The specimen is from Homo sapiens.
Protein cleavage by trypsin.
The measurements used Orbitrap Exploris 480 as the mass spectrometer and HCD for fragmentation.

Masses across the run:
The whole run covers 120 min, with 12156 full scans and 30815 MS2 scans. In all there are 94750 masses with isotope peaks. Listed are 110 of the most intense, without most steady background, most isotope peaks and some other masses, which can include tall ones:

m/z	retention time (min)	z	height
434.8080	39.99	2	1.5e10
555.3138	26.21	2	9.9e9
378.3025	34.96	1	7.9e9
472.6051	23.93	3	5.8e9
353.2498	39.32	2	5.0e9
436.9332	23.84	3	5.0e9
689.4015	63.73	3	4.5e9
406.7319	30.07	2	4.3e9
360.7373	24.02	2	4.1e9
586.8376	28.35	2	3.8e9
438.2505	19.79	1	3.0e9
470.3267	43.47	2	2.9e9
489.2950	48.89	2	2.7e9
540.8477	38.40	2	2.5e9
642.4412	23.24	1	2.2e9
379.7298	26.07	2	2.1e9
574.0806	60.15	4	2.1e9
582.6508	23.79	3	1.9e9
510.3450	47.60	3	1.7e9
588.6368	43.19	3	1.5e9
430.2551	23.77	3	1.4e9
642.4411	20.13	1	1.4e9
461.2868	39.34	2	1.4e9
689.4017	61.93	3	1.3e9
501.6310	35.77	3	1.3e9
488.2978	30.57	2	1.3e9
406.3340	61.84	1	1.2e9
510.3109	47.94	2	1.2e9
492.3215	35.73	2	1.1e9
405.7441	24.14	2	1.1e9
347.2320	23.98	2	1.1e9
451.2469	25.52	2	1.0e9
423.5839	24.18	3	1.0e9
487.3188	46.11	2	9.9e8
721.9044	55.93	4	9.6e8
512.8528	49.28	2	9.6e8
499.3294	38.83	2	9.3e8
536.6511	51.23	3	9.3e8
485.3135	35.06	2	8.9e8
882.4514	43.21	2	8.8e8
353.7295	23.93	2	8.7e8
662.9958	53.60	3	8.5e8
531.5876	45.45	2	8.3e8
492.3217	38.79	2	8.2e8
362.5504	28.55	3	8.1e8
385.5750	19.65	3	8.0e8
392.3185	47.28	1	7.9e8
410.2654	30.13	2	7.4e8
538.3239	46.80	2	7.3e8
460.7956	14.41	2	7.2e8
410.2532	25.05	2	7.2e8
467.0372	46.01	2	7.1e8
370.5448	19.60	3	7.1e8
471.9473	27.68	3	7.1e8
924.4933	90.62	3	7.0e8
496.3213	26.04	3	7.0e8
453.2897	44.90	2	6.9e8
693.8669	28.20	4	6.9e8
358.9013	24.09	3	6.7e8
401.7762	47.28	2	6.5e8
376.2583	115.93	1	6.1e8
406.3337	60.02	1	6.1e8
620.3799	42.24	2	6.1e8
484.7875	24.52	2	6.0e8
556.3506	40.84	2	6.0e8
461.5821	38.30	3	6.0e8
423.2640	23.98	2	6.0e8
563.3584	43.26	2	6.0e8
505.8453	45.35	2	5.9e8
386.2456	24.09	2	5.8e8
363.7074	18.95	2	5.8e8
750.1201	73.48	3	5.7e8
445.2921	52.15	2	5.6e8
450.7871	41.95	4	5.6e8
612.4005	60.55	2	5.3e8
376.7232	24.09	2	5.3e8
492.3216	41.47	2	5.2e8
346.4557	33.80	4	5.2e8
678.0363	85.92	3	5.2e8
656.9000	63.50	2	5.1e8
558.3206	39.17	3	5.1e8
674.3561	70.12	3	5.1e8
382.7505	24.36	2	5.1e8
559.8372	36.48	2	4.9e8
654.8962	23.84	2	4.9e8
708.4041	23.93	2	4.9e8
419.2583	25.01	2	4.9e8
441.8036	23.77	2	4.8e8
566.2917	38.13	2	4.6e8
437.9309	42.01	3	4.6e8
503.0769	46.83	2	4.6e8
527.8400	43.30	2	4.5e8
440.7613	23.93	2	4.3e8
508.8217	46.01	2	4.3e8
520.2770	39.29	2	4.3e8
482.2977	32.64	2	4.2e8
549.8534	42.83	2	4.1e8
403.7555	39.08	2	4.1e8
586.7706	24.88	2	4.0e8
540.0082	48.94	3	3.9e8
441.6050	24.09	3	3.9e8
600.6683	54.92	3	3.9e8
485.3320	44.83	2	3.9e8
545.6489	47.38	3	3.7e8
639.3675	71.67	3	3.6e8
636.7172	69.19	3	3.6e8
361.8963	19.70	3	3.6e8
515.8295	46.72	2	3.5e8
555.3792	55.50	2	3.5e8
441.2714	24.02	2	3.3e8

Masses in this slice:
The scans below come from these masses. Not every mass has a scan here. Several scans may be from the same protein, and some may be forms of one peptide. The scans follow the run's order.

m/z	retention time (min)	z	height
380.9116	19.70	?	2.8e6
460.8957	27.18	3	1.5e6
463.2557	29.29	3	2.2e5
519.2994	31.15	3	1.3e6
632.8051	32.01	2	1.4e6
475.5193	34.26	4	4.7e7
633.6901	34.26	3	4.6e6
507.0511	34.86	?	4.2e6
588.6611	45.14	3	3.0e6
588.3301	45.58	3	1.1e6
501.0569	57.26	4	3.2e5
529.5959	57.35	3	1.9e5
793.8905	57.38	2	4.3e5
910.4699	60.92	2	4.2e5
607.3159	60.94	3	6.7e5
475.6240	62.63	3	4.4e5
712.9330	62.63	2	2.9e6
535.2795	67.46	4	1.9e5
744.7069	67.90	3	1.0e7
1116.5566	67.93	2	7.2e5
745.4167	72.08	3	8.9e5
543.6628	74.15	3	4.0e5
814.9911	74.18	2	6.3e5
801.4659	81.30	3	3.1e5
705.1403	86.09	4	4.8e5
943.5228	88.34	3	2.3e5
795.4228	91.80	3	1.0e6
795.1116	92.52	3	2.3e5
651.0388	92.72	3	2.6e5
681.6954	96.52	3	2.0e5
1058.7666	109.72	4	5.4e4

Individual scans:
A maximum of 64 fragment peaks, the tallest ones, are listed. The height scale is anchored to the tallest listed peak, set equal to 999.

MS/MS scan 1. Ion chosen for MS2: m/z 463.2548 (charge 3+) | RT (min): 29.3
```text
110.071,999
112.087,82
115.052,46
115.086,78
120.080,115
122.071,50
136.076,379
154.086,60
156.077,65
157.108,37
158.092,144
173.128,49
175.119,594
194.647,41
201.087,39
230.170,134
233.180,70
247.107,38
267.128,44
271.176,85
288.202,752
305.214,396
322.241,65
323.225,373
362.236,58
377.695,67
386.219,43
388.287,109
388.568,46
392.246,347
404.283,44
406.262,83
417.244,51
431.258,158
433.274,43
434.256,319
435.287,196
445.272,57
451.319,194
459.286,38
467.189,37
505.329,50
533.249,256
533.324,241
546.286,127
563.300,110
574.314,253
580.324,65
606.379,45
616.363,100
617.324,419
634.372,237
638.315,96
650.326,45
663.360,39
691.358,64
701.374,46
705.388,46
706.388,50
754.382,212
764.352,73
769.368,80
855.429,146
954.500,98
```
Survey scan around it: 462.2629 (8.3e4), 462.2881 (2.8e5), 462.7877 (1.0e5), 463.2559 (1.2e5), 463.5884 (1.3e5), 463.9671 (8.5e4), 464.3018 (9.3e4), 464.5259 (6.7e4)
What it could be:
1. (tmtpro)-EVTHAEEIR (secure, 99%)
Matched peaks:
m/z 175.119: y1
m/z 288.202: y2
m/z 417.244: y3
m/z 546.286: y4
m/z 617.324: y5
m/z 754.382: y6
m/z 377.695: y6^2+
m/z 855.429: y7
m/z 954.500: y8
m/z 434.256: b1
m/z 533.324: b2
m/z 634.372: b3
m/z 386.219: b4^2+
m/z 157.108: y1-H2O
m/z 158.092: y1-NH3
m/z 271.176: y2-NH3
m/z 616.363: b3-H2O
m/z 406.262: a1
m/z 505.329: a2
m/z 606.379: a3
m/z 201.087: internal-AE
m/z 467.189: internal-HAEE
m/z 110.071: Imm-H
m/z 112.087: Imm-R-NH3
m/z 305.214: intact tag

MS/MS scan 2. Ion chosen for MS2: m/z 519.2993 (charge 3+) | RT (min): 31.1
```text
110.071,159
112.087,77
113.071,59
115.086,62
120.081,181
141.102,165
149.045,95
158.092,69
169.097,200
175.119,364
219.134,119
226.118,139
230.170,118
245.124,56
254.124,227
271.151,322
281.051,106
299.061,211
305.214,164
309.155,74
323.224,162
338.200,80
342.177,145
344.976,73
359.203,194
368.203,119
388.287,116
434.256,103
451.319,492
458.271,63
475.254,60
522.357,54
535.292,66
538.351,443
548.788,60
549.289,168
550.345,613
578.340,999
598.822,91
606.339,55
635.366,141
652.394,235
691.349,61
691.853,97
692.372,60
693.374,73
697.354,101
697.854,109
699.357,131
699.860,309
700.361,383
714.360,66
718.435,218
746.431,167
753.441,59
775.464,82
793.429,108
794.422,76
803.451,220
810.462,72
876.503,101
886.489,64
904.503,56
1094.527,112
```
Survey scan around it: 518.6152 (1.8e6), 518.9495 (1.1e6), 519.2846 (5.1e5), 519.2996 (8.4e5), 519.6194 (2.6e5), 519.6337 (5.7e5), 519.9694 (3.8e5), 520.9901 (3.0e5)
What it could be:
1. NRPPLPAGTNSK(tmtpro) (secure, 99%)
Matched peaks:
m/z 451.319: y1
m/z 538.351: y2
m/z 652.394: y3
m/z 753.441: y4
m/z 810.462: y5
m/z 271.151: b2
m/z 368.203: b3
m/z 578.340: b5
m/z 338.200: b6^2+
m/z 746.431: b7
m/z 803.451: b8
m/z 904.503: b9
m/z 635.366: y3-NH3
m/z 793.429: y5-NH3
m/z 254.124: b2-NH3
m/z 886.489: b9-H2O
m/z 550.345: a5
m/z 718.435: a7
m/z 876.503: a9
m/z 226.118: internal-PAG
m/z 112.087: Imm-R-NH3
m/z 305.214: intact tag

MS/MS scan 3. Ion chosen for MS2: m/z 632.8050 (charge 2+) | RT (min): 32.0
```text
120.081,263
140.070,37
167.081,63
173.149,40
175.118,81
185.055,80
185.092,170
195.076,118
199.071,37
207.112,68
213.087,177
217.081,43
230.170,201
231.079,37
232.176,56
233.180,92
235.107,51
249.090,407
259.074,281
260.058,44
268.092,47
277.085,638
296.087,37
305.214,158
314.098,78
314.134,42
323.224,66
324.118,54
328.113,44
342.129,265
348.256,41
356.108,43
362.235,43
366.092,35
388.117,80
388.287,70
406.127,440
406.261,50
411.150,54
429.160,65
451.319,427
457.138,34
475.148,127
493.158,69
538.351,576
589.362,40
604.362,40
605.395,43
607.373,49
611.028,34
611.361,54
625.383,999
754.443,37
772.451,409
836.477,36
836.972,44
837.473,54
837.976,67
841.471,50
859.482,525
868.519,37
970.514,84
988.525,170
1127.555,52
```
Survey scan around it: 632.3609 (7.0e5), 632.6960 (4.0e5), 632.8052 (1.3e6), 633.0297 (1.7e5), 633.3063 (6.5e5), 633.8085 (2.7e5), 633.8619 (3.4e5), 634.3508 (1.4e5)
What it could be:
1. M(ox)EESFSSK(tmtpro) (secure, 99%)
Matched peaks:
m/z 451.319: y1
m/z 538.351: y2
m/z 625.383: y3
m/z 772.451: y4
m/z 859.482: y5
m/z 988.525: y6
m/z 277.085: b2
m/z 406.127: b3
m/z 493.158: b4
m/z 607.373: y3-H2O
m/z 754.443: y4-H2O
m/z 841.471: y5-H2O
m/z 970.514: y6-H2O
m/z 213.087: b2-CH4SO
m/z 259.074: b2-H2O
m/z 342.129: b3-CH4SO
m/z 388.117: b3-H2O
m/z 429.160: b4-CH4SO
m/z 475.148: b4-H2O
m/z 249.090: a2
m/z 199.071: internal-ES-H2O
m/z 207.112: internal-SF-CO
m/z 217.081: internal-ES
m/z 235.107: internal-SF
m/z 120.081: Imm-F
m/z 305.214: intact tag

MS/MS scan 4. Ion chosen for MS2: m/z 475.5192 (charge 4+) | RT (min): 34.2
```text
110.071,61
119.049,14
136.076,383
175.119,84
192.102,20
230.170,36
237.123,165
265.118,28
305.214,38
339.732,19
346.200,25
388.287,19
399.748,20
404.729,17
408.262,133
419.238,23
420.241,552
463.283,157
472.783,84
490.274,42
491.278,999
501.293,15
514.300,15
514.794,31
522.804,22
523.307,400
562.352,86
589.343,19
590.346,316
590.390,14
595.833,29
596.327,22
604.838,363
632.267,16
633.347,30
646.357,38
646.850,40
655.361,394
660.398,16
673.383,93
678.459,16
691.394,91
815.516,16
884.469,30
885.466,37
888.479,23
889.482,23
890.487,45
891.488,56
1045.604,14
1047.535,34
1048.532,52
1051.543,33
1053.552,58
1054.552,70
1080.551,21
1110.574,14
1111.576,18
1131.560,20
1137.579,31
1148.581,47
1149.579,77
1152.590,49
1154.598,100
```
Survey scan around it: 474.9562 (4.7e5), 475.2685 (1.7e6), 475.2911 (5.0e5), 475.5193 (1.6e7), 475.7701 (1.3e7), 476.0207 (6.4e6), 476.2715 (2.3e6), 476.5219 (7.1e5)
What it could be:
1. (tmtpro)-DAVTYTEHAK(tmtpro)R (secure, 99%)
Matched peaks:
m/z 175.119: y1
m/z 678.459: y3
m/z 339.732: y3^2+
m/z 815.516: y4
m/z 408.262: y4^2+
m/z 472.783: y5^2+
m/z 1045.604: y6
m/z 523.307: y6^2+
m/z 604.838: y7^2+
m/z 655.361: y8^2+
m/z 420.241: b1
m/z 491.278: b2
m/z 590.346: b3
m/z 691.394: b4
m/z 590.390: y2-NH3
m/z 399.748: y4-NH3^2+
m/z 514.300: y6-H2O^2+
m/z 514.794: y6-NH3^2+
m/z 595.833: y7-H2O^2+
m/z 596.327: y7-NH3^2+
m/z 646.357: y8-H2O^2+
m/z 646.850: y8-NH3^2+
m/z 673.383: b4-H2O
m/z 463.283: a2
m/z 562.352: a3
m/z 237.123: internal-TY-CO
m/z 265.118: internal-TY
m/z 110.071: Imm-H
m/z 136.076: Imm-Y
m/z 305.214: intact tag

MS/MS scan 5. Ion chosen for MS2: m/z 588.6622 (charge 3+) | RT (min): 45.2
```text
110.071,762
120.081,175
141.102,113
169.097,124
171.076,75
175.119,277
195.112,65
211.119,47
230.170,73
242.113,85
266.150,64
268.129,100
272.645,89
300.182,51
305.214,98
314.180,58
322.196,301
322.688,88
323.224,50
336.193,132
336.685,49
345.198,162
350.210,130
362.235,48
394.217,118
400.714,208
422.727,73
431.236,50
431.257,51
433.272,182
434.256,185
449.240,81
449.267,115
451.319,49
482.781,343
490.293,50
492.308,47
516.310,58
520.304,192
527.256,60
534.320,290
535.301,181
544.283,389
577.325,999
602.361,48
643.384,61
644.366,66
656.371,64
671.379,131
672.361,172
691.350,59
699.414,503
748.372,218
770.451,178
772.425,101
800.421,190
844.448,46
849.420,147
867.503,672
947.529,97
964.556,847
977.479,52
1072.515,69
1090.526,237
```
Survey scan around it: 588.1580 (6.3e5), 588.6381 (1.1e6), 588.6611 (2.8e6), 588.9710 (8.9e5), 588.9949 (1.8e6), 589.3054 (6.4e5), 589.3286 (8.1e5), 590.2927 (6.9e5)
What it could be:
1. (tmtpro)-QTHQ(deam)PPAPNSLIR (probable, 95%)
Matched peaks:
m/z 175.119: y1
m/z 602.361: y5
m/z 699.414: y6
m/z 350.210: y6^2+
m/z 770.451: y7
m/z 867.503: y8
m/z 434.256: y8^2+
m/z 964.556: y9
m/z 482.781: y9^2+
m/z 433.272: b1
m/z 534.320: b2
m/z 671.379: b3
m/z 336.193: b3^2+
m/z 800.421: b4
m/z 400.714: b4^2+
m/z 449.240: b5^2+
m/z 947.529: y9-NH3
m/z 516.310: b2-H2O
m/z 643.384: a3
m/z 772.425: a4
m/z 141.102: internal-PA-CO
m/z 169.097: internal-PA
m/z 195.112: internal-PP
m/z 266.150: internal-PPA
m/z 110.071: Imm-H
m/z 305.214: intact tag

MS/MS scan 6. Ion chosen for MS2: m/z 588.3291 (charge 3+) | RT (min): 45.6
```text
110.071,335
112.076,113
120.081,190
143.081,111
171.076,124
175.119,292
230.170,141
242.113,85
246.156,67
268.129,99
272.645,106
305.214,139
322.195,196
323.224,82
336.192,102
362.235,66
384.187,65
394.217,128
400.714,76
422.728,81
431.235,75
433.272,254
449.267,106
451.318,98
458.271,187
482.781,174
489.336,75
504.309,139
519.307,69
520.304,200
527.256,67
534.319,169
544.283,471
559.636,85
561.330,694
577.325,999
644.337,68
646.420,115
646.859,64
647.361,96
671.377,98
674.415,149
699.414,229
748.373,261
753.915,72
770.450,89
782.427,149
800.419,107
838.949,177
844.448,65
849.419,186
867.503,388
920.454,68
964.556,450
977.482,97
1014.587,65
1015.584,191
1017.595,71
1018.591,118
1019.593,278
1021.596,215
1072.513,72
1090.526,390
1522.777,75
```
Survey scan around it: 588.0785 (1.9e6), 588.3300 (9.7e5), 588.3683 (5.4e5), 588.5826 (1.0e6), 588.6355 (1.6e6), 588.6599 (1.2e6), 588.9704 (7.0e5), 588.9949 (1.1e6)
Against scan 5, the neutral mass is about 1.00 Da lighter. The peaks in common include that scan's b3, b3^2+, y1, y6, y7, y8, y9 and y9^2+.
What it could be:
1. (tmtpro)-QTHQPPAPNSLIR (probable, 90%)
Matched peaks:
m/z 175.119: y1
m/z 699.414: y6
m/z 770.450: y7
m/z 867.503: y8
m/z 964.556: y9
m/z 482.781: y9^2+
m/z 433.272: b1
m/z 534.319: b2
m/z 671.377: b3
m/z 336.192: b3^2+
m/z 110.071: Imm-H
m/z 305.214: intact tag

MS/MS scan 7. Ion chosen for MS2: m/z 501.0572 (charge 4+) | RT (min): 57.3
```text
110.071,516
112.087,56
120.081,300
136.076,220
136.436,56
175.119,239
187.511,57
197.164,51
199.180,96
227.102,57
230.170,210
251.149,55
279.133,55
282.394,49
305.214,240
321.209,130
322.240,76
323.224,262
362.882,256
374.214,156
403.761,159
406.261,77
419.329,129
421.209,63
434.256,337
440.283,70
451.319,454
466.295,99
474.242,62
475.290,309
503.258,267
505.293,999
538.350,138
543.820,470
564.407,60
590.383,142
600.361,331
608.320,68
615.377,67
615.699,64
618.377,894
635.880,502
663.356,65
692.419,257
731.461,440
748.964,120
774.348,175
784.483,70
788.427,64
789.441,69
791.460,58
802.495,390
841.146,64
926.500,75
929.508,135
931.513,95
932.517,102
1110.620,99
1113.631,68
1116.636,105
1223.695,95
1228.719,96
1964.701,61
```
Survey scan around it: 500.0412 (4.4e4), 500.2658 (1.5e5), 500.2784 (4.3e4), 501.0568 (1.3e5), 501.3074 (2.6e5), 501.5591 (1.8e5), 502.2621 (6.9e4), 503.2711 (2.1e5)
What it could be:
1. (tmtpro)-EAILAIHK(tmtpro)E(me)AQR (probable, 85%)
Matched peaks:
m/z 175.119: y1
m/z 374.214: y3
m/z 475.290: y5^2+
m/z 543.820: y6^2+
m/z 362.882: y6^3+
m/z 600.361: y7^2+
m/z 635.880: y8^2+
m/z 692.419: y9^2+
m/z 748.964: y10^2+
m/z 784.483: y11^2+
m/z 434.256: b1
m/z 505.293: b2
m/z 618.377: b3
m/z 731.461: b4
m/z 802.495: b5
m/z 406.261: a1
m/z 590.383: a3
m/z 251.149: internal-IH
m/z 110.071: Imm-H
m/z 112.087: Imm-R-NH3
m/z 305.214: intact tag

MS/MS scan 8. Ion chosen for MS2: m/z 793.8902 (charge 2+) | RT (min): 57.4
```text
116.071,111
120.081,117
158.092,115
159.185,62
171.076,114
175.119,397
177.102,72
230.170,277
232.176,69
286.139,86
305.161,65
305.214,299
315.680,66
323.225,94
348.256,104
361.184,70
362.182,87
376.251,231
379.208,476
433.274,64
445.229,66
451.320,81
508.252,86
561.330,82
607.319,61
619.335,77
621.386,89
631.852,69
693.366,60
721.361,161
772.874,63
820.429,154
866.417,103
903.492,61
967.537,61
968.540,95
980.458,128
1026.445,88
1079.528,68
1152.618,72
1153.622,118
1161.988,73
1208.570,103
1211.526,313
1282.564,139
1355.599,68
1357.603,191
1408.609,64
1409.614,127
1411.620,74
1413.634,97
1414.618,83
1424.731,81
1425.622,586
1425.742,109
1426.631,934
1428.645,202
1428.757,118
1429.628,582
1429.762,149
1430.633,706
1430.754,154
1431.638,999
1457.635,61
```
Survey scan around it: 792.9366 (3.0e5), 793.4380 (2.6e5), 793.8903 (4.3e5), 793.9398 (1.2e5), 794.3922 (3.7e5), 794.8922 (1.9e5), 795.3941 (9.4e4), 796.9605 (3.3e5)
What it could be:
1. (tmtpro)-AGQC(cam)VC(cam)VEGFR (secure, 99%)
Matched peaks:
m/z 175.119: y1
m/z 379.208: y3
m/z 508.252: y4
m/z 607.319: y5
m/z 866.417: y7
m/z 1026.445: y8
m/z 1211.526: y10
m/z 376.251: b1
m/z 433.274: b2
m/z 561.330: b3
m/z 721.361: b4
m/z 820.429: b5
m/z 980.458: b6
m/z 1079.528: b7
m/z 1208.570: b8
m/z 158.092: y1-NH3
m/z 305.161: y2-NH3
m/z 362.182: y3-NH3
m/z 348.256: a1
m/z 693.366: a4
m/z 286.139: internal-VEG
m/z 120.081: Imm-F
m/z 305.214: intact tag

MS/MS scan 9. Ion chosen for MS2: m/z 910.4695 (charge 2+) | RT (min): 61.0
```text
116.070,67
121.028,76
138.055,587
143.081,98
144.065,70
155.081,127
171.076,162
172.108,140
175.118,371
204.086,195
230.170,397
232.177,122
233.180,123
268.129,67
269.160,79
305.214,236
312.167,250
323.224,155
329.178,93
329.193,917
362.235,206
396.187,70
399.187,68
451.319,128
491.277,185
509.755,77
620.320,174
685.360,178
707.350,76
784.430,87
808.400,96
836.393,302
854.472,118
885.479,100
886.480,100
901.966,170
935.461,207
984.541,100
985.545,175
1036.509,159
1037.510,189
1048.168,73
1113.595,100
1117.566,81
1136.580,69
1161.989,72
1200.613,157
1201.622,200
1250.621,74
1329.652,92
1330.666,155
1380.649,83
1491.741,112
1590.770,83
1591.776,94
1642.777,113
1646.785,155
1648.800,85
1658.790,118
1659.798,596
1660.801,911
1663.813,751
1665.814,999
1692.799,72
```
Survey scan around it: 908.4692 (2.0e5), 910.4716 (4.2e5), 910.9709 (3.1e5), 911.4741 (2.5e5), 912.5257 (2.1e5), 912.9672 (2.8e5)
What it could be:
1. (tmtpro)-GEESEVTVGGLEPGR (secure, 99%)
Matched peaks:
m/z 175.118: y1
m/z 329.193: y3
m/z 685.360: y7
m/z 784.430: y8
m/z 885.479: y9
m/z 984.541: y10
m/z 1113.595: y11
m/z 1200.613: y12
m/z 1329.652: y13
m/z 362.235: b1
m/z 491.277: b2
m/z 620.320: b3
m/z 707.350: b4
m/z 836.393: b5
m/z 935.461: b6
m/z 1036.509: b7
m/z 1491.741: b12
m/z 312.167: y3-NH3
m/z 1117.566: b8-H2O
m/z 808.400: a5
m/z 305.214: intact tag
m/z 886.480: y9 isotope
m/z 1037.510: b7 isotope
m/z 1201.622: y12 isotope

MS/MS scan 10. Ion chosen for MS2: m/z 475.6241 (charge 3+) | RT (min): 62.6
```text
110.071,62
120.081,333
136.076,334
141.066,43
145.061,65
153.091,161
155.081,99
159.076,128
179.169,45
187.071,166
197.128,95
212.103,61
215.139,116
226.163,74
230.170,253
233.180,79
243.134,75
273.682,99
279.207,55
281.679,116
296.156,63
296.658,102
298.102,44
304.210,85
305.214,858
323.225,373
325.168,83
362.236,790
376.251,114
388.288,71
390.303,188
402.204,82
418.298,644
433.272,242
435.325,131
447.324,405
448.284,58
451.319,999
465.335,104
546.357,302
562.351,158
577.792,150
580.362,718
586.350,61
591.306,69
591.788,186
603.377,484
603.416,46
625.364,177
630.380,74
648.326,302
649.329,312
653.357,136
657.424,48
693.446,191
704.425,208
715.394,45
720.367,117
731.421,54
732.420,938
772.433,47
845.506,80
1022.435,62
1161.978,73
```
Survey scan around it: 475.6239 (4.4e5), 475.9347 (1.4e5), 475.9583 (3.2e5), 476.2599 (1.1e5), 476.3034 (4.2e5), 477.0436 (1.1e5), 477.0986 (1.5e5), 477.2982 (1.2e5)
What it could be:
1. (tmtpro)-LQGELEK(tmtpro) (probable, 90%)
Matched peaks:
m/z 451.319: y1
m/z 226.163: y1^2+
m/z 580.362: y2
m/z 693.446: y3
m/z 418.298: b1
m/z 546.357: b2
m/z 603.377: b3
m/z 732.420: b4
m/z 845.506: b5
m/z 562.351: y2-H2O
m/z 281.679: y2-H2O^2+
m/z 586.350: b3-NH3
m/z 715.394: b4-NH3
m/z 390.303: a1
m/z 704.425: a4
m/z 305.214: intact tag

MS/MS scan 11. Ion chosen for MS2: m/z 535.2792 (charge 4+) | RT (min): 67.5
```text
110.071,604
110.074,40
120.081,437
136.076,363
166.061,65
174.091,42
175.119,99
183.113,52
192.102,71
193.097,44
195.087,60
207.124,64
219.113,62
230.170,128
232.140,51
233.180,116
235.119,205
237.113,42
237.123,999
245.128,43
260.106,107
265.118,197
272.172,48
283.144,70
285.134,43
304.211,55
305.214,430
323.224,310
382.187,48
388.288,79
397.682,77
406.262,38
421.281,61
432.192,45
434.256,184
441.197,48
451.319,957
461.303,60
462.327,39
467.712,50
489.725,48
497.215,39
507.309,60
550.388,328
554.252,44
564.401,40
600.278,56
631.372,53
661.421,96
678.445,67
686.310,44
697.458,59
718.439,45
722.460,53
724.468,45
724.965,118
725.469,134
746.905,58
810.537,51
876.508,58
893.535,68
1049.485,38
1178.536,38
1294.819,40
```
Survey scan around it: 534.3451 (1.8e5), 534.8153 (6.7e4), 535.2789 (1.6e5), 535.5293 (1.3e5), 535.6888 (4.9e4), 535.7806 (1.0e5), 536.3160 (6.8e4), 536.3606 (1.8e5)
What it could be: unassigned

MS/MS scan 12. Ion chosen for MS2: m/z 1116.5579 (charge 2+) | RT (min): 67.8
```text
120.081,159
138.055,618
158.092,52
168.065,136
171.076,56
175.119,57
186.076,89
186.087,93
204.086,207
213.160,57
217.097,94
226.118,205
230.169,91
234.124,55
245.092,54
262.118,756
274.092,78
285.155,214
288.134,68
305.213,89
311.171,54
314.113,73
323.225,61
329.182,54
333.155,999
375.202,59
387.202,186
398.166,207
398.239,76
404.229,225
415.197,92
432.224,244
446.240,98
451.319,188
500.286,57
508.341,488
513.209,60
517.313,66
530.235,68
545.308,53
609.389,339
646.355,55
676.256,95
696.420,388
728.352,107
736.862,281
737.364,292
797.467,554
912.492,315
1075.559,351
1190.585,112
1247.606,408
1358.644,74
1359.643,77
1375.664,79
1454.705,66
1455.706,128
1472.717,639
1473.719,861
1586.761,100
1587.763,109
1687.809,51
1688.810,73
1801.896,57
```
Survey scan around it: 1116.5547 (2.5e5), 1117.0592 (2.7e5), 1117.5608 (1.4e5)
What it could be:
1. FNAVLTNPQGDYDTSTGK(tmtpro) (secure, 99%)
Matched peaks:
m/z 451.319: y1
m/z 508.341: y2
m/z 609.389: y3
m/z 696.420: y4
m/z 797.467: y5
m/z 912.492: y6
m/z 1075.559: y7
m/z 1190.585: y8
m/z 1247.606: y9
m/z 1375.664: y10
m/z 1472.717: y11
m/z 736.862: y11^2+
m/z 1586.761: y12
m/z 1687.809: y13
m/z 262.118: b2
m/z 333.155: b3
m/z 432.224: b4
m/z 545.308: b5
m/z 646.355: b6
m/z 1358.644: y10-NH3
m/z 1454.705: y11-H2O
m/z 728.352: y11-NH3^2+
m/z 245.092: b2-NH3
m/z 415.197: b4-NH3
m/z 234.124: a2
m/z 404.229: a4
m/z 517.313: a5
m/z 158.092: internal-NA-CO
m/z 186.087: internal-NA
m/z 213.160: internal-VL
m/z 226.118: internal-PQ
m/z 285.155: internal-NAV
m/z 311.171: internal-LTN-H2O
m/z 329.182: internal-LTN
m/z 398.166: internal-PQGD
m/z 398.239: internal-NAVL
m/z 676.256: internal-PQGDYD
m/z 120.081: Imm-F
m/z 305.213: intact tag
m/z 737.364: y11^2+ isotope
m/z 1359.643: y10-NH3 isotope
m/z 1473.719: y11 isotope
m/z 1587.763: y12 isotope
m/z 1688.810: y13 isotope

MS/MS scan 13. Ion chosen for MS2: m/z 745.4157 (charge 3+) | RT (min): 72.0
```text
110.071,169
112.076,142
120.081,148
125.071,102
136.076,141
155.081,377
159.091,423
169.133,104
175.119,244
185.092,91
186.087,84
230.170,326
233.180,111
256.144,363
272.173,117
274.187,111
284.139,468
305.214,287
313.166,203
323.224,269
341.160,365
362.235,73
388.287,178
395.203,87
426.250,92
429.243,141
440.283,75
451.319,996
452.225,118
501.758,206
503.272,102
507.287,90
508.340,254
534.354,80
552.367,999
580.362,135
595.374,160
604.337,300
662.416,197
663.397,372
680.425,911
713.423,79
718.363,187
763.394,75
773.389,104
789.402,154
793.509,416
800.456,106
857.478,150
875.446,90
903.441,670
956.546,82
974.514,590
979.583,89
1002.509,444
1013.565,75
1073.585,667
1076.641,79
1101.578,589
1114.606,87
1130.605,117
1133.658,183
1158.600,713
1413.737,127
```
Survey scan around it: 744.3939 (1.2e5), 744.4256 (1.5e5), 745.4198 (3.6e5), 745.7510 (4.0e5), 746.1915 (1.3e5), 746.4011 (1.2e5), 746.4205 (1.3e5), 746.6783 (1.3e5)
What it could be:
1. RQFASQANVVGPWIQTK(tmtpro) (secure, 99%)
Matched peaks:
m/z 451.319: y1
m/z 552.367: y2
m/z 680.425: y3
m/z 793.509: y4
m/z 979.583: y5
m/z 1076.641: y6
m/z 1133.658: y7
m/z 503.272: b4
m/z 718.363: b6
m/z 789.402: b7
m/z 395.203: b7^2+
m/z 903.441: b8
m/z 452.225: b8^2+
m/z 1002.509: b9
m/z 501.758: b9^2+
m/z 1101.578: b10
m/z 1158.600: b11
m/z 534.354: y2-H2O
m/z 662.416: y3-H2O
m/z 663.397: y3-NH3
m/z 857.478: y13-H2O^2+
m/z 875.446: a8
m/z 974.514: a9
m/z 1073.585: a10
m/z 1130.605: a11
m/z 155.081: internal-GP
m/z 186.087: internal-AN
m/z 256.144: internal-PW-CO
m/z 284.139: internal-PW
m/z 341.160: internal-GPW
m/z 120.081: Imm-F
m/z 159.091: Imm-W
m/z 305.214: intact tag

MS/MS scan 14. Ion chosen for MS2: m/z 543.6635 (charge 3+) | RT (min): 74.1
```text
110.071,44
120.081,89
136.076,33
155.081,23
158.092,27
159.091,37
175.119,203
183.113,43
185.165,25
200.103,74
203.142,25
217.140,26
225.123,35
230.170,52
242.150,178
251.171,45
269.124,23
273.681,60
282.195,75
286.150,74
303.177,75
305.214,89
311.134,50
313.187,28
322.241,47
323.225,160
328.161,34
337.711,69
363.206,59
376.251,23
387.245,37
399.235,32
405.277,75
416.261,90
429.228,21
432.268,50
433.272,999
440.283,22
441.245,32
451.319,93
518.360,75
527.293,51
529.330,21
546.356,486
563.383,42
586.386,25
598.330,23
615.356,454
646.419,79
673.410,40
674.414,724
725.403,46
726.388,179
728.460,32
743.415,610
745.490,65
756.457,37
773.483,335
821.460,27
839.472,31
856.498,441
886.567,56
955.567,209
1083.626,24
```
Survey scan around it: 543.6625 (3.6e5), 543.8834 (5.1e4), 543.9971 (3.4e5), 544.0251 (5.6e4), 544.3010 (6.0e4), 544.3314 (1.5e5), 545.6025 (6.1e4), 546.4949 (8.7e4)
What it could be:
1. (tmtpro)-QIQVLQAQLQR (secure, 99%)
Matched peaks:
m/z 175.119: y1
m/z 303.177: y2
m/z 416.261: y3
m/z 615.356: y5
m/z 743.415: y6
m/z 856.498: y7
m/z 955.567: y8
m/z 1083.626: y9
m/z 433.272: b1
m/z 546.356: b2
m/z 674.414: b3
m/z 773.483: b4
m/z 886.567: b5
m/z 158.092: y1-NH3
m/z 286.150: y2-NH3
m/z 399.235: y3-NH3
m/z 527.293: y4-NH3
m/z 598.330: y5-NH3
m/z 726.388: y6-NH3
m/z 839.472: y7-NH3
m/z 529.330: b2-NH3
m/z 756.457: b4-NH3
m/z 405.277: a1
m/z 518.360: a2
m/z 646.419: a3
m/z 745.490: a4
m/z 200.103: internal-QA
m/z 242.150: internal-IQ
m/z 313.187: internal-LQA
m/z 328.161: internal-QAQ
m/z 441.245: internal-LQAQ
m/z 305.214: intact tag

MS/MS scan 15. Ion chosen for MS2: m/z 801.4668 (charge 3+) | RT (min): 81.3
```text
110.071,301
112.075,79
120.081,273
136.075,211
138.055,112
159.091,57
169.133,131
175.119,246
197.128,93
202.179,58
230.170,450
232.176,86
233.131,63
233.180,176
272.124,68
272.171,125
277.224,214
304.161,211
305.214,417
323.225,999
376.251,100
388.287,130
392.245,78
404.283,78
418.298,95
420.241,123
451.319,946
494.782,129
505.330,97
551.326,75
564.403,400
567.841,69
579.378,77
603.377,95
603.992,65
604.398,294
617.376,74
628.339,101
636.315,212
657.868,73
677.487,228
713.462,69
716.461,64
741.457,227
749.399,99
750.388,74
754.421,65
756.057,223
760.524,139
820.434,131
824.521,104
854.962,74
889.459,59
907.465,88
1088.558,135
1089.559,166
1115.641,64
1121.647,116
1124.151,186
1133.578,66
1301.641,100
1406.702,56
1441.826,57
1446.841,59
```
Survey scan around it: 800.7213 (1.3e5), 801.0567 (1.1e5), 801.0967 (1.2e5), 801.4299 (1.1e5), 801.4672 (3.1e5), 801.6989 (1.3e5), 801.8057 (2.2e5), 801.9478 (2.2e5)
What it could be:
1. (tmtpro)-DTDIASLQEELK(tmtpro)K(tmtpro) (secure, 98%)
Matched peaks:
m/z 451.319: y1
m/z 420.241: b1
m/z 636.315: b3
m/z 749.399: b4
m/z 820.434: b5
m/z 907.465: b6
m/z 1406.702: b10
m/z 889.459: b6-H2O
m/z 392.245: a1
m/z 305.214: intact tag

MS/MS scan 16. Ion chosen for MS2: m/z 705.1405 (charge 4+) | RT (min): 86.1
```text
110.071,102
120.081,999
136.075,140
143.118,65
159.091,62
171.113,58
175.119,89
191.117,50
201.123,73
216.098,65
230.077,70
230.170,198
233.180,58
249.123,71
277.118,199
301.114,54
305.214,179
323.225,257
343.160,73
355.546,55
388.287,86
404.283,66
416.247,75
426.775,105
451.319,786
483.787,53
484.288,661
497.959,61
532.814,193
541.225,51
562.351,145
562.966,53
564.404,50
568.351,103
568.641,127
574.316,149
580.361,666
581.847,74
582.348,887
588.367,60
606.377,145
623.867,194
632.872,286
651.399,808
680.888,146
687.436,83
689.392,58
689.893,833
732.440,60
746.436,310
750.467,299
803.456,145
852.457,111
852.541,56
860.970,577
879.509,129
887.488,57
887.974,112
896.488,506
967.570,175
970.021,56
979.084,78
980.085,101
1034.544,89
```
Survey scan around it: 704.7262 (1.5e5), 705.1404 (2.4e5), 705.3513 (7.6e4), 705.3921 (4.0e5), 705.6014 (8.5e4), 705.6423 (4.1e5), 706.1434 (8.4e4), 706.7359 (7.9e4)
What it could be:
1. (tmtpro)-K(tmtpro)DDPVTNLNN(deam)AFEVAEK(tmtpro) (probable, 95%)
2. (tmtpro)-K(tmtpro)DDPVTNLN(deam)NAFEVAEK(tmtpro) (outside chance, 5%)
Matched peaks, assuming the first:
m/z 451.319: y1
m/z 580.361: y2
m/z 651.399: y3
m/z 750.467: y4
m/z 879.509: y5
m/z 852.541: b2
m/z 426.775: b2^2+
m/z 967.570: b3
m/z 484.288: b3^2+
m/z 532.814: b4^2+
m/z 582.348: b5^2+
m/z 632.872: b6^2+
m/z 689.893: b7^2+
m/z 746.436: b8^2+
m/z 803.456: b9^2+
m/z 860.970: b10^2+
m/z 896.488: b11^2+
m/z 970.021: b12^2+
m/z 1034.544: b13^2+
m/z 562.351: y2-H2O
m/z 623.867: b6-H2O^2+
m/z 680.888: b7-H2O^2+
m/z 852.457: b10-NH3^2+
m/z 887.488: b11-H2O^2+
m/z 887.974: b11-NH3^2+
m/z 143.118: internal-VA-CO
m/z 171.113: internal-VA
m/z 201.123: internal-VT
m/z 216.098: internal-TN
m/z 230.077: internal-NN(deam)
m/z 249.123: internal-FE-CO
m/z 277.118: internal-FE
m/z 301.114: internal-NN(deam)A
m/z 343.160: internal-LNN(deam)
m/z 120.081: Imm-F
m/z 305.214: intact tag

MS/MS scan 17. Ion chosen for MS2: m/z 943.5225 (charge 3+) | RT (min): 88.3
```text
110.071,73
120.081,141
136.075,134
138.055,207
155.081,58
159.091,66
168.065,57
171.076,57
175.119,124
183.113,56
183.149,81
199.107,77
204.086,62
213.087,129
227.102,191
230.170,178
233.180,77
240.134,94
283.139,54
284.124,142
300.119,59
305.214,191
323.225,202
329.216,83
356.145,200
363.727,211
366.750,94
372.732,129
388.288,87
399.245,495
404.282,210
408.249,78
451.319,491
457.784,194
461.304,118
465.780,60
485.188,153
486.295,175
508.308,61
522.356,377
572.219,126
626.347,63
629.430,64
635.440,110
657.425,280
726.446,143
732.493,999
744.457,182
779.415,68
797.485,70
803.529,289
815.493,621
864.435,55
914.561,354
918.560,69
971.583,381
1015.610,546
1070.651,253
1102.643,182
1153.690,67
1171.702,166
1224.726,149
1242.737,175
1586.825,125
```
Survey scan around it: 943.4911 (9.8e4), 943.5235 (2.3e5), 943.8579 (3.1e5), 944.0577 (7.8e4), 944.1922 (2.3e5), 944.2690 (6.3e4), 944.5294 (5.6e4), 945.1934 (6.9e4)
What it could be:
1. (tmtpro)-VGPVSAVGVTAPEEESPDAPLAK(tmtpro) (secure, 99%)
Matched peaks:
m/z 451.319: y1
m/z 522.356: y2
m/z 635.440: y3
m/z 732.493: y4
m/z 366.750: y4^2+
m/z 803.529: y5
m/z 918.560: y6
m/z 1015.610: y7
m/z 508.308: y7^2+
m/z 1102.643: y8
m/z 1586.825: y12
m/z 404.282: b1
m/z 461.304: b2
m/z 657.425: b4
m/z 744.457: b5
m/z 815.493: b6
m/z 914.561: b7
m/z 971.583: b8
m/z 1070.651: b9
m/z 1171.702: b10
m/z 1242.737: b11
m/z 726.446: b5-H2O
m/z 797.485: b6-H2O
m/z 1153.690: b10-H2O
m/z 1224.726: b11-H2O
m/z 629.430: a4
m/z 155.081: internal-GP
m/z 199.107: internal-PE-CO
m/z 213.087: internal-PD
m/z 227.102: internal-PE
m/z 284.124: internal-PDA
m/z 300.119: internal-SPD
m/z 356.145: internal-PEE
m/z 485.188: internal-PEEE
m/z 572.219: internal-PEEES
m/z 305.214: intact tag

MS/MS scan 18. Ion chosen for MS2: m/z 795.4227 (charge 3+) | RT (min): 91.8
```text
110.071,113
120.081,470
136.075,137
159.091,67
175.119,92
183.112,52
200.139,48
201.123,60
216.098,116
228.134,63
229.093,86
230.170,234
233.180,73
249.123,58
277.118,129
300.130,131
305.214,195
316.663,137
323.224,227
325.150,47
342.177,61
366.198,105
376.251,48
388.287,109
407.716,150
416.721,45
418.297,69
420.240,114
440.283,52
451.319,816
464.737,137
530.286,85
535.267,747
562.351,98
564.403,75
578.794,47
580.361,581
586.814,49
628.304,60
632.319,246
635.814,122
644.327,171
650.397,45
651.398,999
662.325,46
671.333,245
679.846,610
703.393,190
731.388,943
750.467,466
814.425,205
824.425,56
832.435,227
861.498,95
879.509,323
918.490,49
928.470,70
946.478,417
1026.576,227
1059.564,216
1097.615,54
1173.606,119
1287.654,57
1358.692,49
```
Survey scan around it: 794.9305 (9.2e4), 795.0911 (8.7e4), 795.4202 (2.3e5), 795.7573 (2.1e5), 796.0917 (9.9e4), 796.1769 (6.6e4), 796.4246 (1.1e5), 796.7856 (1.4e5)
Relative to scan 16, this peptide measures about 433.29 Da lighter. Shared peaks include scan 16's y1, y2, y3, y4 and y5.
What it could be:
1. (tmtpro)-DDPVTNLNNAFEVAEK(tmtpro) (secure, 99%)
Matched peaks:
m/z 451.319: y1
m/z 580.361: y2
m/z 651.398: y3
m/z 750.467: y4
m/z 879.509: y5
m/z 1026.576: y6
m/z 1097.615: y7
m/z 420.240: b1
m/z 535.267: b2
m/z 632.319: b3
m/z 731.388: b4
m/z 832.435: b5
m/z 946.478: b6
m/z 1059.564: b7
m/z 1173.606: b8
m/z 1287.654: b9
m/z 1358.692: b10
m/z 562.351: y2-H2O
m/z 861.498: y5-H2O
m/z 814.425: b5-H2O
m/z 928.470: b6-H2O
m/z 703.393: a4
m/z 918.490: a6
m/z 183.112: internal-VT-H2O
m/z 200.139: internal-NL-CO
m/z 201.123: internal-VT
m/z 216.098: internal-TN
m/z 228.134: internal-NL
m/z 229.093: internal-NN
m/z 249.123: internal-FE-CO
m/z 277.118: internal-FE
m/z 300.130: internal-NNA
m/z 342.177: internal-NLN
m/z 120.081: Imm-F
m/z 305.214: intact tag

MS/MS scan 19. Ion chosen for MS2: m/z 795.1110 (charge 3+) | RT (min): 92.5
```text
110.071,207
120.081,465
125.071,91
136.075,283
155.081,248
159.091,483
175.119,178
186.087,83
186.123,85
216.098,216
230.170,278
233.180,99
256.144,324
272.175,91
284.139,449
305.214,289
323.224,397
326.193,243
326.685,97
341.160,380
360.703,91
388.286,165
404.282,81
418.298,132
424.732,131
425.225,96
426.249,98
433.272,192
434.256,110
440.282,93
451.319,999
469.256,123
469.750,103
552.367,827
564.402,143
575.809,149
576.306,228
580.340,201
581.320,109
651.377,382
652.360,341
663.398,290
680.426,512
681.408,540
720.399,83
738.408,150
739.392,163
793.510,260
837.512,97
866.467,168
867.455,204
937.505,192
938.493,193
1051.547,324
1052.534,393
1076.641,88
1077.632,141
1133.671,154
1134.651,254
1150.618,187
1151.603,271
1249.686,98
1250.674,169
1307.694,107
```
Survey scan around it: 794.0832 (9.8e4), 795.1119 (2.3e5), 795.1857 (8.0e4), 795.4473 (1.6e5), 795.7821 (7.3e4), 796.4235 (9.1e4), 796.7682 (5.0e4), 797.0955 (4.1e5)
Against scan 13, this peptide measures about 149.09 Da heavier. The peaks in common include that scan's y1, y2, y3, y4, y6 and y7. Shifted by that mass: that scan's b8 to 1052.534 (b7 here), b9 to 1151.603 (b8 here), b10 to 1250.674 (b9 here), b11 to 1307.694 (b10 here).
What it could be:
1. (tmtpro)-QFASQAN(deam)VVGPWIQTK(tmtpro) (probable, 85%)
2. (tmtpro)-QFASQ(deam)ANVVGPWIQTK(tmtpro) (outside chance, 10%)
Matched peaks, assuming the first:
m/z 451.319: y1
m/z 552.367: y2
m/z 680.426: y3
m/z 793.510: y4
m/z 1076.641: y6
m/z 1133.671: y7
m/z 433.272: b1
m/z 580.340: b2
m/z 651.377: b3
m/z 738.408: b4
m/z 866.467: b5
m/z 937.505: b6
m/z 1052.534: b7
m/z 1151.603: b8
m/z 1250.674: b9
m/z 1307.694: b10
m/z 663.398: y3-NH3
m/z 720.399: b4-H2O
m/z 155.081: internal-GP
m/z 216.098: internal-SQ
m/z 256.144: internal-PW-CO
m/z 284.139: internal-PW
m/z 341.160: internal-GPW
m/z 120.081: Imm-F
m/z 159.091: Imm-W
m/z 305.214: intact tag

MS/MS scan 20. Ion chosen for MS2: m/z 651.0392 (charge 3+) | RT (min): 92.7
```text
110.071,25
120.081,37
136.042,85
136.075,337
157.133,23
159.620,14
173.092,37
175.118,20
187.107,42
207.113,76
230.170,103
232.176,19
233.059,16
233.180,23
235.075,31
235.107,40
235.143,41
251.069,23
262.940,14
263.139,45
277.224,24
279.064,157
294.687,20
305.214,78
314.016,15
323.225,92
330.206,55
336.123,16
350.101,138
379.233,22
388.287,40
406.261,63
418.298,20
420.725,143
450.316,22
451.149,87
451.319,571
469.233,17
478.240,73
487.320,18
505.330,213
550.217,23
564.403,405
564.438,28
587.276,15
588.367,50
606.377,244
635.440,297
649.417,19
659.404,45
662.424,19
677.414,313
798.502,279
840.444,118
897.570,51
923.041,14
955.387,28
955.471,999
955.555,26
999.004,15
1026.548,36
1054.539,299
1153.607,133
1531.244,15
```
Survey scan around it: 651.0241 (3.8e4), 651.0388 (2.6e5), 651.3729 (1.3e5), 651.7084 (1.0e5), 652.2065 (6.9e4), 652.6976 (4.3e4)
What it could be:
1. (tmtpro)-TVTAM(diox)DVVYALK(tmtpro) (probable, 90%)
Matched peaks:
m/z 451.319: y1
m/z 564.403: y2
m/z 635.440: y3
m/z 798.502: y4
m/z 897.570: y5
m/z 406.261: b1
m/z 505.330: b2
m/z 606.377: b3
m/z 677.414: b4
m/z 840.444: b5
m/z 955.471: b6
m/z 1054.539: b7
m/z 1153.607: b8
m/z 487.320: b2-H2O
m/z 588.367: b3-H2O
m/z 659.404: b4-H2O
m/z 649.417: a4
m/z 1026.548: a7
m/z 173.092: internal-TA
m/z 207.113: internal-YA-CO
m/z 235.075: internal-AM(diox)
m/z 235.107: internal-YA
m/z 235.143: internal-VY-CO
m/z 251.069: internal-M(diox)D-CO
m/z 263.139: internal-VY
m/z 279.064: internal-M(diox)D
m/z 336.123: internal-TAM(diox)
m/z 350.101: internal-AM(diox)D
m/z 451.149: internal-TAM(diox)D
m/z 136.075: Imm-Y
m/z 305.214: intact tag

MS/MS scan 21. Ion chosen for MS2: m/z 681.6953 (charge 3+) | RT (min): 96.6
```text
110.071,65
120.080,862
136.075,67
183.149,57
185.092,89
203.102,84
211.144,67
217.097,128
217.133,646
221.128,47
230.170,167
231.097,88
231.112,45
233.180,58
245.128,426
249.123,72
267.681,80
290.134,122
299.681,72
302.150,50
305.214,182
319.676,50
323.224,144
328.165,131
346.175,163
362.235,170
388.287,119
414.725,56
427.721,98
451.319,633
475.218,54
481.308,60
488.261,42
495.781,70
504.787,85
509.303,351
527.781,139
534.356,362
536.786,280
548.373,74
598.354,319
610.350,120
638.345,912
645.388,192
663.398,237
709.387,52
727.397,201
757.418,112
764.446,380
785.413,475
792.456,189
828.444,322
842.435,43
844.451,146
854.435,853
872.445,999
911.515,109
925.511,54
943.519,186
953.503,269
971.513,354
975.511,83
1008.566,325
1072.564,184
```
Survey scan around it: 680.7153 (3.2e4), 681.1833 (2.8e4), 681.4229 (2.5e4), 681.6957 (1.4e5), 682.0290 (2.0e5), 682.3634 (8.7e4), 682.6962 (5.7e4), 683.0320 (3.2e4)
What it could be:
1. (tmtpro)-GFEFSVPFTEM(ox)K(tmtpro) (secure, 99%)
Matched peaks:
m/z 451.319: y1
m/z 598.354: y2
m/z 299.681: y2^2+
m/z 727.397: y3
m/z 828.444: y4
m/z 414.725: y4^2+
m/z 975.511: y5
m/z 488.261: y5^2+
m/z 1072.564: y6
m/z 536.786: y6^2+
m/z 362.235: b1
m/z 509.303: b2
m/z 638.345: b3
m/z 785.413: b4
m/z 872.445: b5
m/z 971.513: b6
m/z 534.356: y2-CH4SO
m/z 267.681: y2-CH4SO^2+
m/z 663.398: y3-CH4SO
m/z 709.387: y3-H2O
m/z 764.446: y4-CH4SO
m/z 911.515: y5-CH4SO
m/z 1008.566: y6-CH4SO
m/z 504.787: y6-CH4SO^2+
m/z 527.781: y6-H2O^2+
m/z 854.435: b5-H2O
m/z 953.503: b6-H2O
m/z 481.308: a2
m/z 610.350: a3
m/z 757.418: a4
m/z 844.451: a5
m/z 943.519: a6
m/z 203.102: internal-TE-CO
m/z 217.133: internal-PF-CO
m/z 221.128: internal-FT-CO
m/z 231.097: internal-TE
m/z 231.112: internal-FT-H2O
m/z 245.128: internal-PF
m/z 249.123: internal-FT
m/z 328.165: internal-PFT-H2O
m/z 346.175: internal-PFT
m/z 475.218: internal-PFTE
m/z 120.080: Imm-F
m/z 305.214: intact tag

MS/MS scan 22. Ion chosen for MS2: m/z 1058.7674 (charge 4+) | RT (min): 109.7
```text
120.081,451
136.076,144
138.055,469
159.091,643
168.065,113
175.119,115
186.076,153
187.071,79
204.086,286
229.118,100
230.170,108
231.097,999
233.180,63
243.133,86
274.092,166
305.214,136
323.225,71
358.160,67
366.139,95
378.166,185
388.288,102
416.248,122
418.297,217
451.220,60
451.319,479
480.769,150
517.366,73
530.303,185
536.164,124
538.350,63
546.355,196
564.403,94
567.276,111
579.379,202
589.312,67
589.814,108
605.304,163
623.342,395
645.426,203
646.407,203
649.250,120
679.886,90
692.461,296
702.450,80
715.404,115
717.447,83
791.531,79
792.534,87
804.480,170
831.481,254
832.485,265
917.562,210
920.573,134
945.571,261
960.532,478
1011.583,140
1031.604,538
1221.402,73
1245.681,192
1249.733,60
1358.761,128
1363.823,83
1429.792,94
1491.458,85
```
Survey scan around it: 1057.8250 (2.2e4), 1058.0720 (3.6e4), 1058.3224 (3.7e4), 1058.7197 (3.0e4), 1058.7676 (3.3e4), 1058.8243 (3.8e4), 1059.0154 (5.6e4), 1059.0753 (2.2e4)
What it could be:
1. (tmtpro)-LQVGEEVWLAVNDYYDM(ox)VGIQGSDSVFSGFLLFPD selected as M+2 (uncertain, 50%)
2. (tmtpro)-LQVGEEVWLAVN(deam)DYYDM(ox)VGIQGSDSVFSGFLLFPD selected as M+1 (outside chance, 30%)
3. (tmtpro)-LQVGEEVWLAVNDYYDM(ox)VGIQ(deam)GSDSVFSGFLLFPD selected as M+1 (outside chance, 5%)
Matched peaks, assuming the first:
m/z 231.097: y2
m/z 378.166: y3
m/z 418.297: b1
m/z 546.355: b2
m/z 645.426: b3
m/z 702.450: b4
m/z 831.481: b5
m/z 960.532: b6
m/z 1245.681: b8
m/z 1358.761: b9
m/z 1429.792: b10
m/z 358.160: internal-EEV
m/z 120.081: Imm-F
m/z 136.076: Imm-Y
m/z 159.091: Imm-W
m/z 305.214: intact tag
m/z 832.485: b5 isotope

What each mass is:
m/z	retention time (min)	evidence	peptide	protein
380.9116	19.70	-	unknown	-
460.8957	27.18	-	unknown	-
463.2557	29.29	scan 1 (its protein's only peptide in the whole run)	(tmtpro)-EVTHAEEIR	OSBPL1A (rests on one peptide)
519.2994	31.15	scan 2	NRPPLPAGTNSK(tmtpro)	TMPO
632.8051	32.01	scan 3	M(ox)EESFSSK(tmtpro)	TMPO
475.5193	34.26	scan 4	(tmtpro)-DAVTYTEHAK(tmtpro)R	H4C1
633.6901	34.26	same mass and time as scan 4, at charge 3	(tmtpro)-DAVTYTEHAK(tmtpro)R	H4C1
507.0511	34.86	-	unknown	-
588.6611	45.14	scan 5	(tmtpro)-QTHQ(deam)PPAPNSLIR	C1QC
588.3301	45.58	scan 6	(tmtpro)-QTHQPPAPNSLIR	C1QC
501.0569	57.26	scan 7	(tmtpro)-EAILAIHK(tmtpro)E(me)AQR	ACTN4
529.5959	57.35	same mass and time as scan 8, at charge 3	(tmtpro)-AGQC(cam)VC(cam)VEGFR	TNXB
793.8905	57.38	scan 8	(tmtpro)-AGQC(cam)VC(cam)VEGFR	TNXB
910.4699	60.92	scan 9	(tmtpro)-GEESEVTVGGLEPGR	TNXB
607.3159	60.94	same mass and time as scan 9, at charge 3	(tmtpro)-GEESEVTVGGLEPGR	TNXB
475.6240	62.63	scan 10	(tmtpro)-LQGELEK(tmtpro)	SLMAP (or a close relative)
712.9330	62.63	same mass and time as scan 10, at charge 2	(tmtpro)-LQGELEK(tmtpro)	SLMAP (or a close relative)
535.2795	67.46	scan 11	unknown	-
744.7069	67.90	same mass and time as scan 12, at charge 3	FNAVLTNPQGDYDTSTGK(tmtpro)	C1QC
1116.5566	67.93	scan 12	FNAVLTNPQGDYDTSTGK(tmtpro)	C1QC
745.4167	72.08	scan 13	RQFASQANVVGPWIQTK(tmtpro)	ACTN4
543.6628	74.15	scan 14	(tmtpro)-QIQVLQAQLQR	SLMAP
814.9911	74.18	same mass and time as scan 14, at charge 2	(tmtpro)-QIQVLQAQLQR	SLMAP
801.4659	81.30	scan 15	(tmtpro)-DTDIASLQEELK(tmtpro)K(tmtpro)	SLMAP
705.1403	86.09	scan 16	(tmtpro)-K(tmtpro)DDPVTNLNN(deam)AFEVAEK(tmtpro) (site uncertain)	ACTN4
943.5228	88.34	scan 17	(tmtpro)-VGPVSAVGVTAPEEESPDAPLAK(tmtpro)	TNXB
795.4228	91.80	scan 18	(tmtpro)-DDPVTNLNNAFEVAEK(tmtpro)	ACTN4
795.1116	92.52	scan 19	(tmtpro)-QFASQAN(deam)VVGPWIQTK(tmtpro) (site uncertain)	ACTN4
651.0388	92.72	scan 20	(tmtpro)-TVTAM(diox)DVVYALK(tmtpro)	H4C1
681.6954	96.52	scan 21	(tmtpro)-GFEFSVPFTEM(ox)K(tmtpro)	TNXB
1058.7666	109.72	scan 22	(tmtpro)-LQVGEEVWLAVNDYYDM(ox)VGIQGSDSVFSGFLLFPD selected as M+2 (uncertain)	C1QC

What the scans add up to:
- Scans 2 and 3: 2 peptides of Lamina-associated polypeptide 2, isoforms beta/gamma (TMPO, P42167). These scans cover residues 49-60 and 382-389 of its 454 residues.
- Scans 4 and 20: 2 peptides of Histone H4 (H4C1, P62805). These scans cover residues 69-79 and 81-92 of its 103 residues.
- Scans 5, 6, 12 and 22: 3 peptides of Complement C1q subcomponent subunit C (C1QC, P02747). These scans cover residues 127-157 and 211-245 of its 245 residues.
- Scans 7, 13, 16, 18 and 19: 5 peptides of Alpha-actinin-4 (ACTN4, O43707). These scans cover residues 217-233, 585-596 and 652-668 of its 911 residues.
- Scans 8, 9, 17 and 21: 4 peptides of Tenascin-X (TNXB, P22105). These scans cover residues 700-710, 2143-2157, 2172-2194 and 4220-4231 of its 4244 residues.
- Scans 10, 14 and 15: 3 peptides of Sarcolemmal membrane-associated protein (SLMAP, Q14BN4). These scans cover residues 544-554, 599-611 and 655-661 of its 828 residues. 1 of the peptides could also come from a close relative.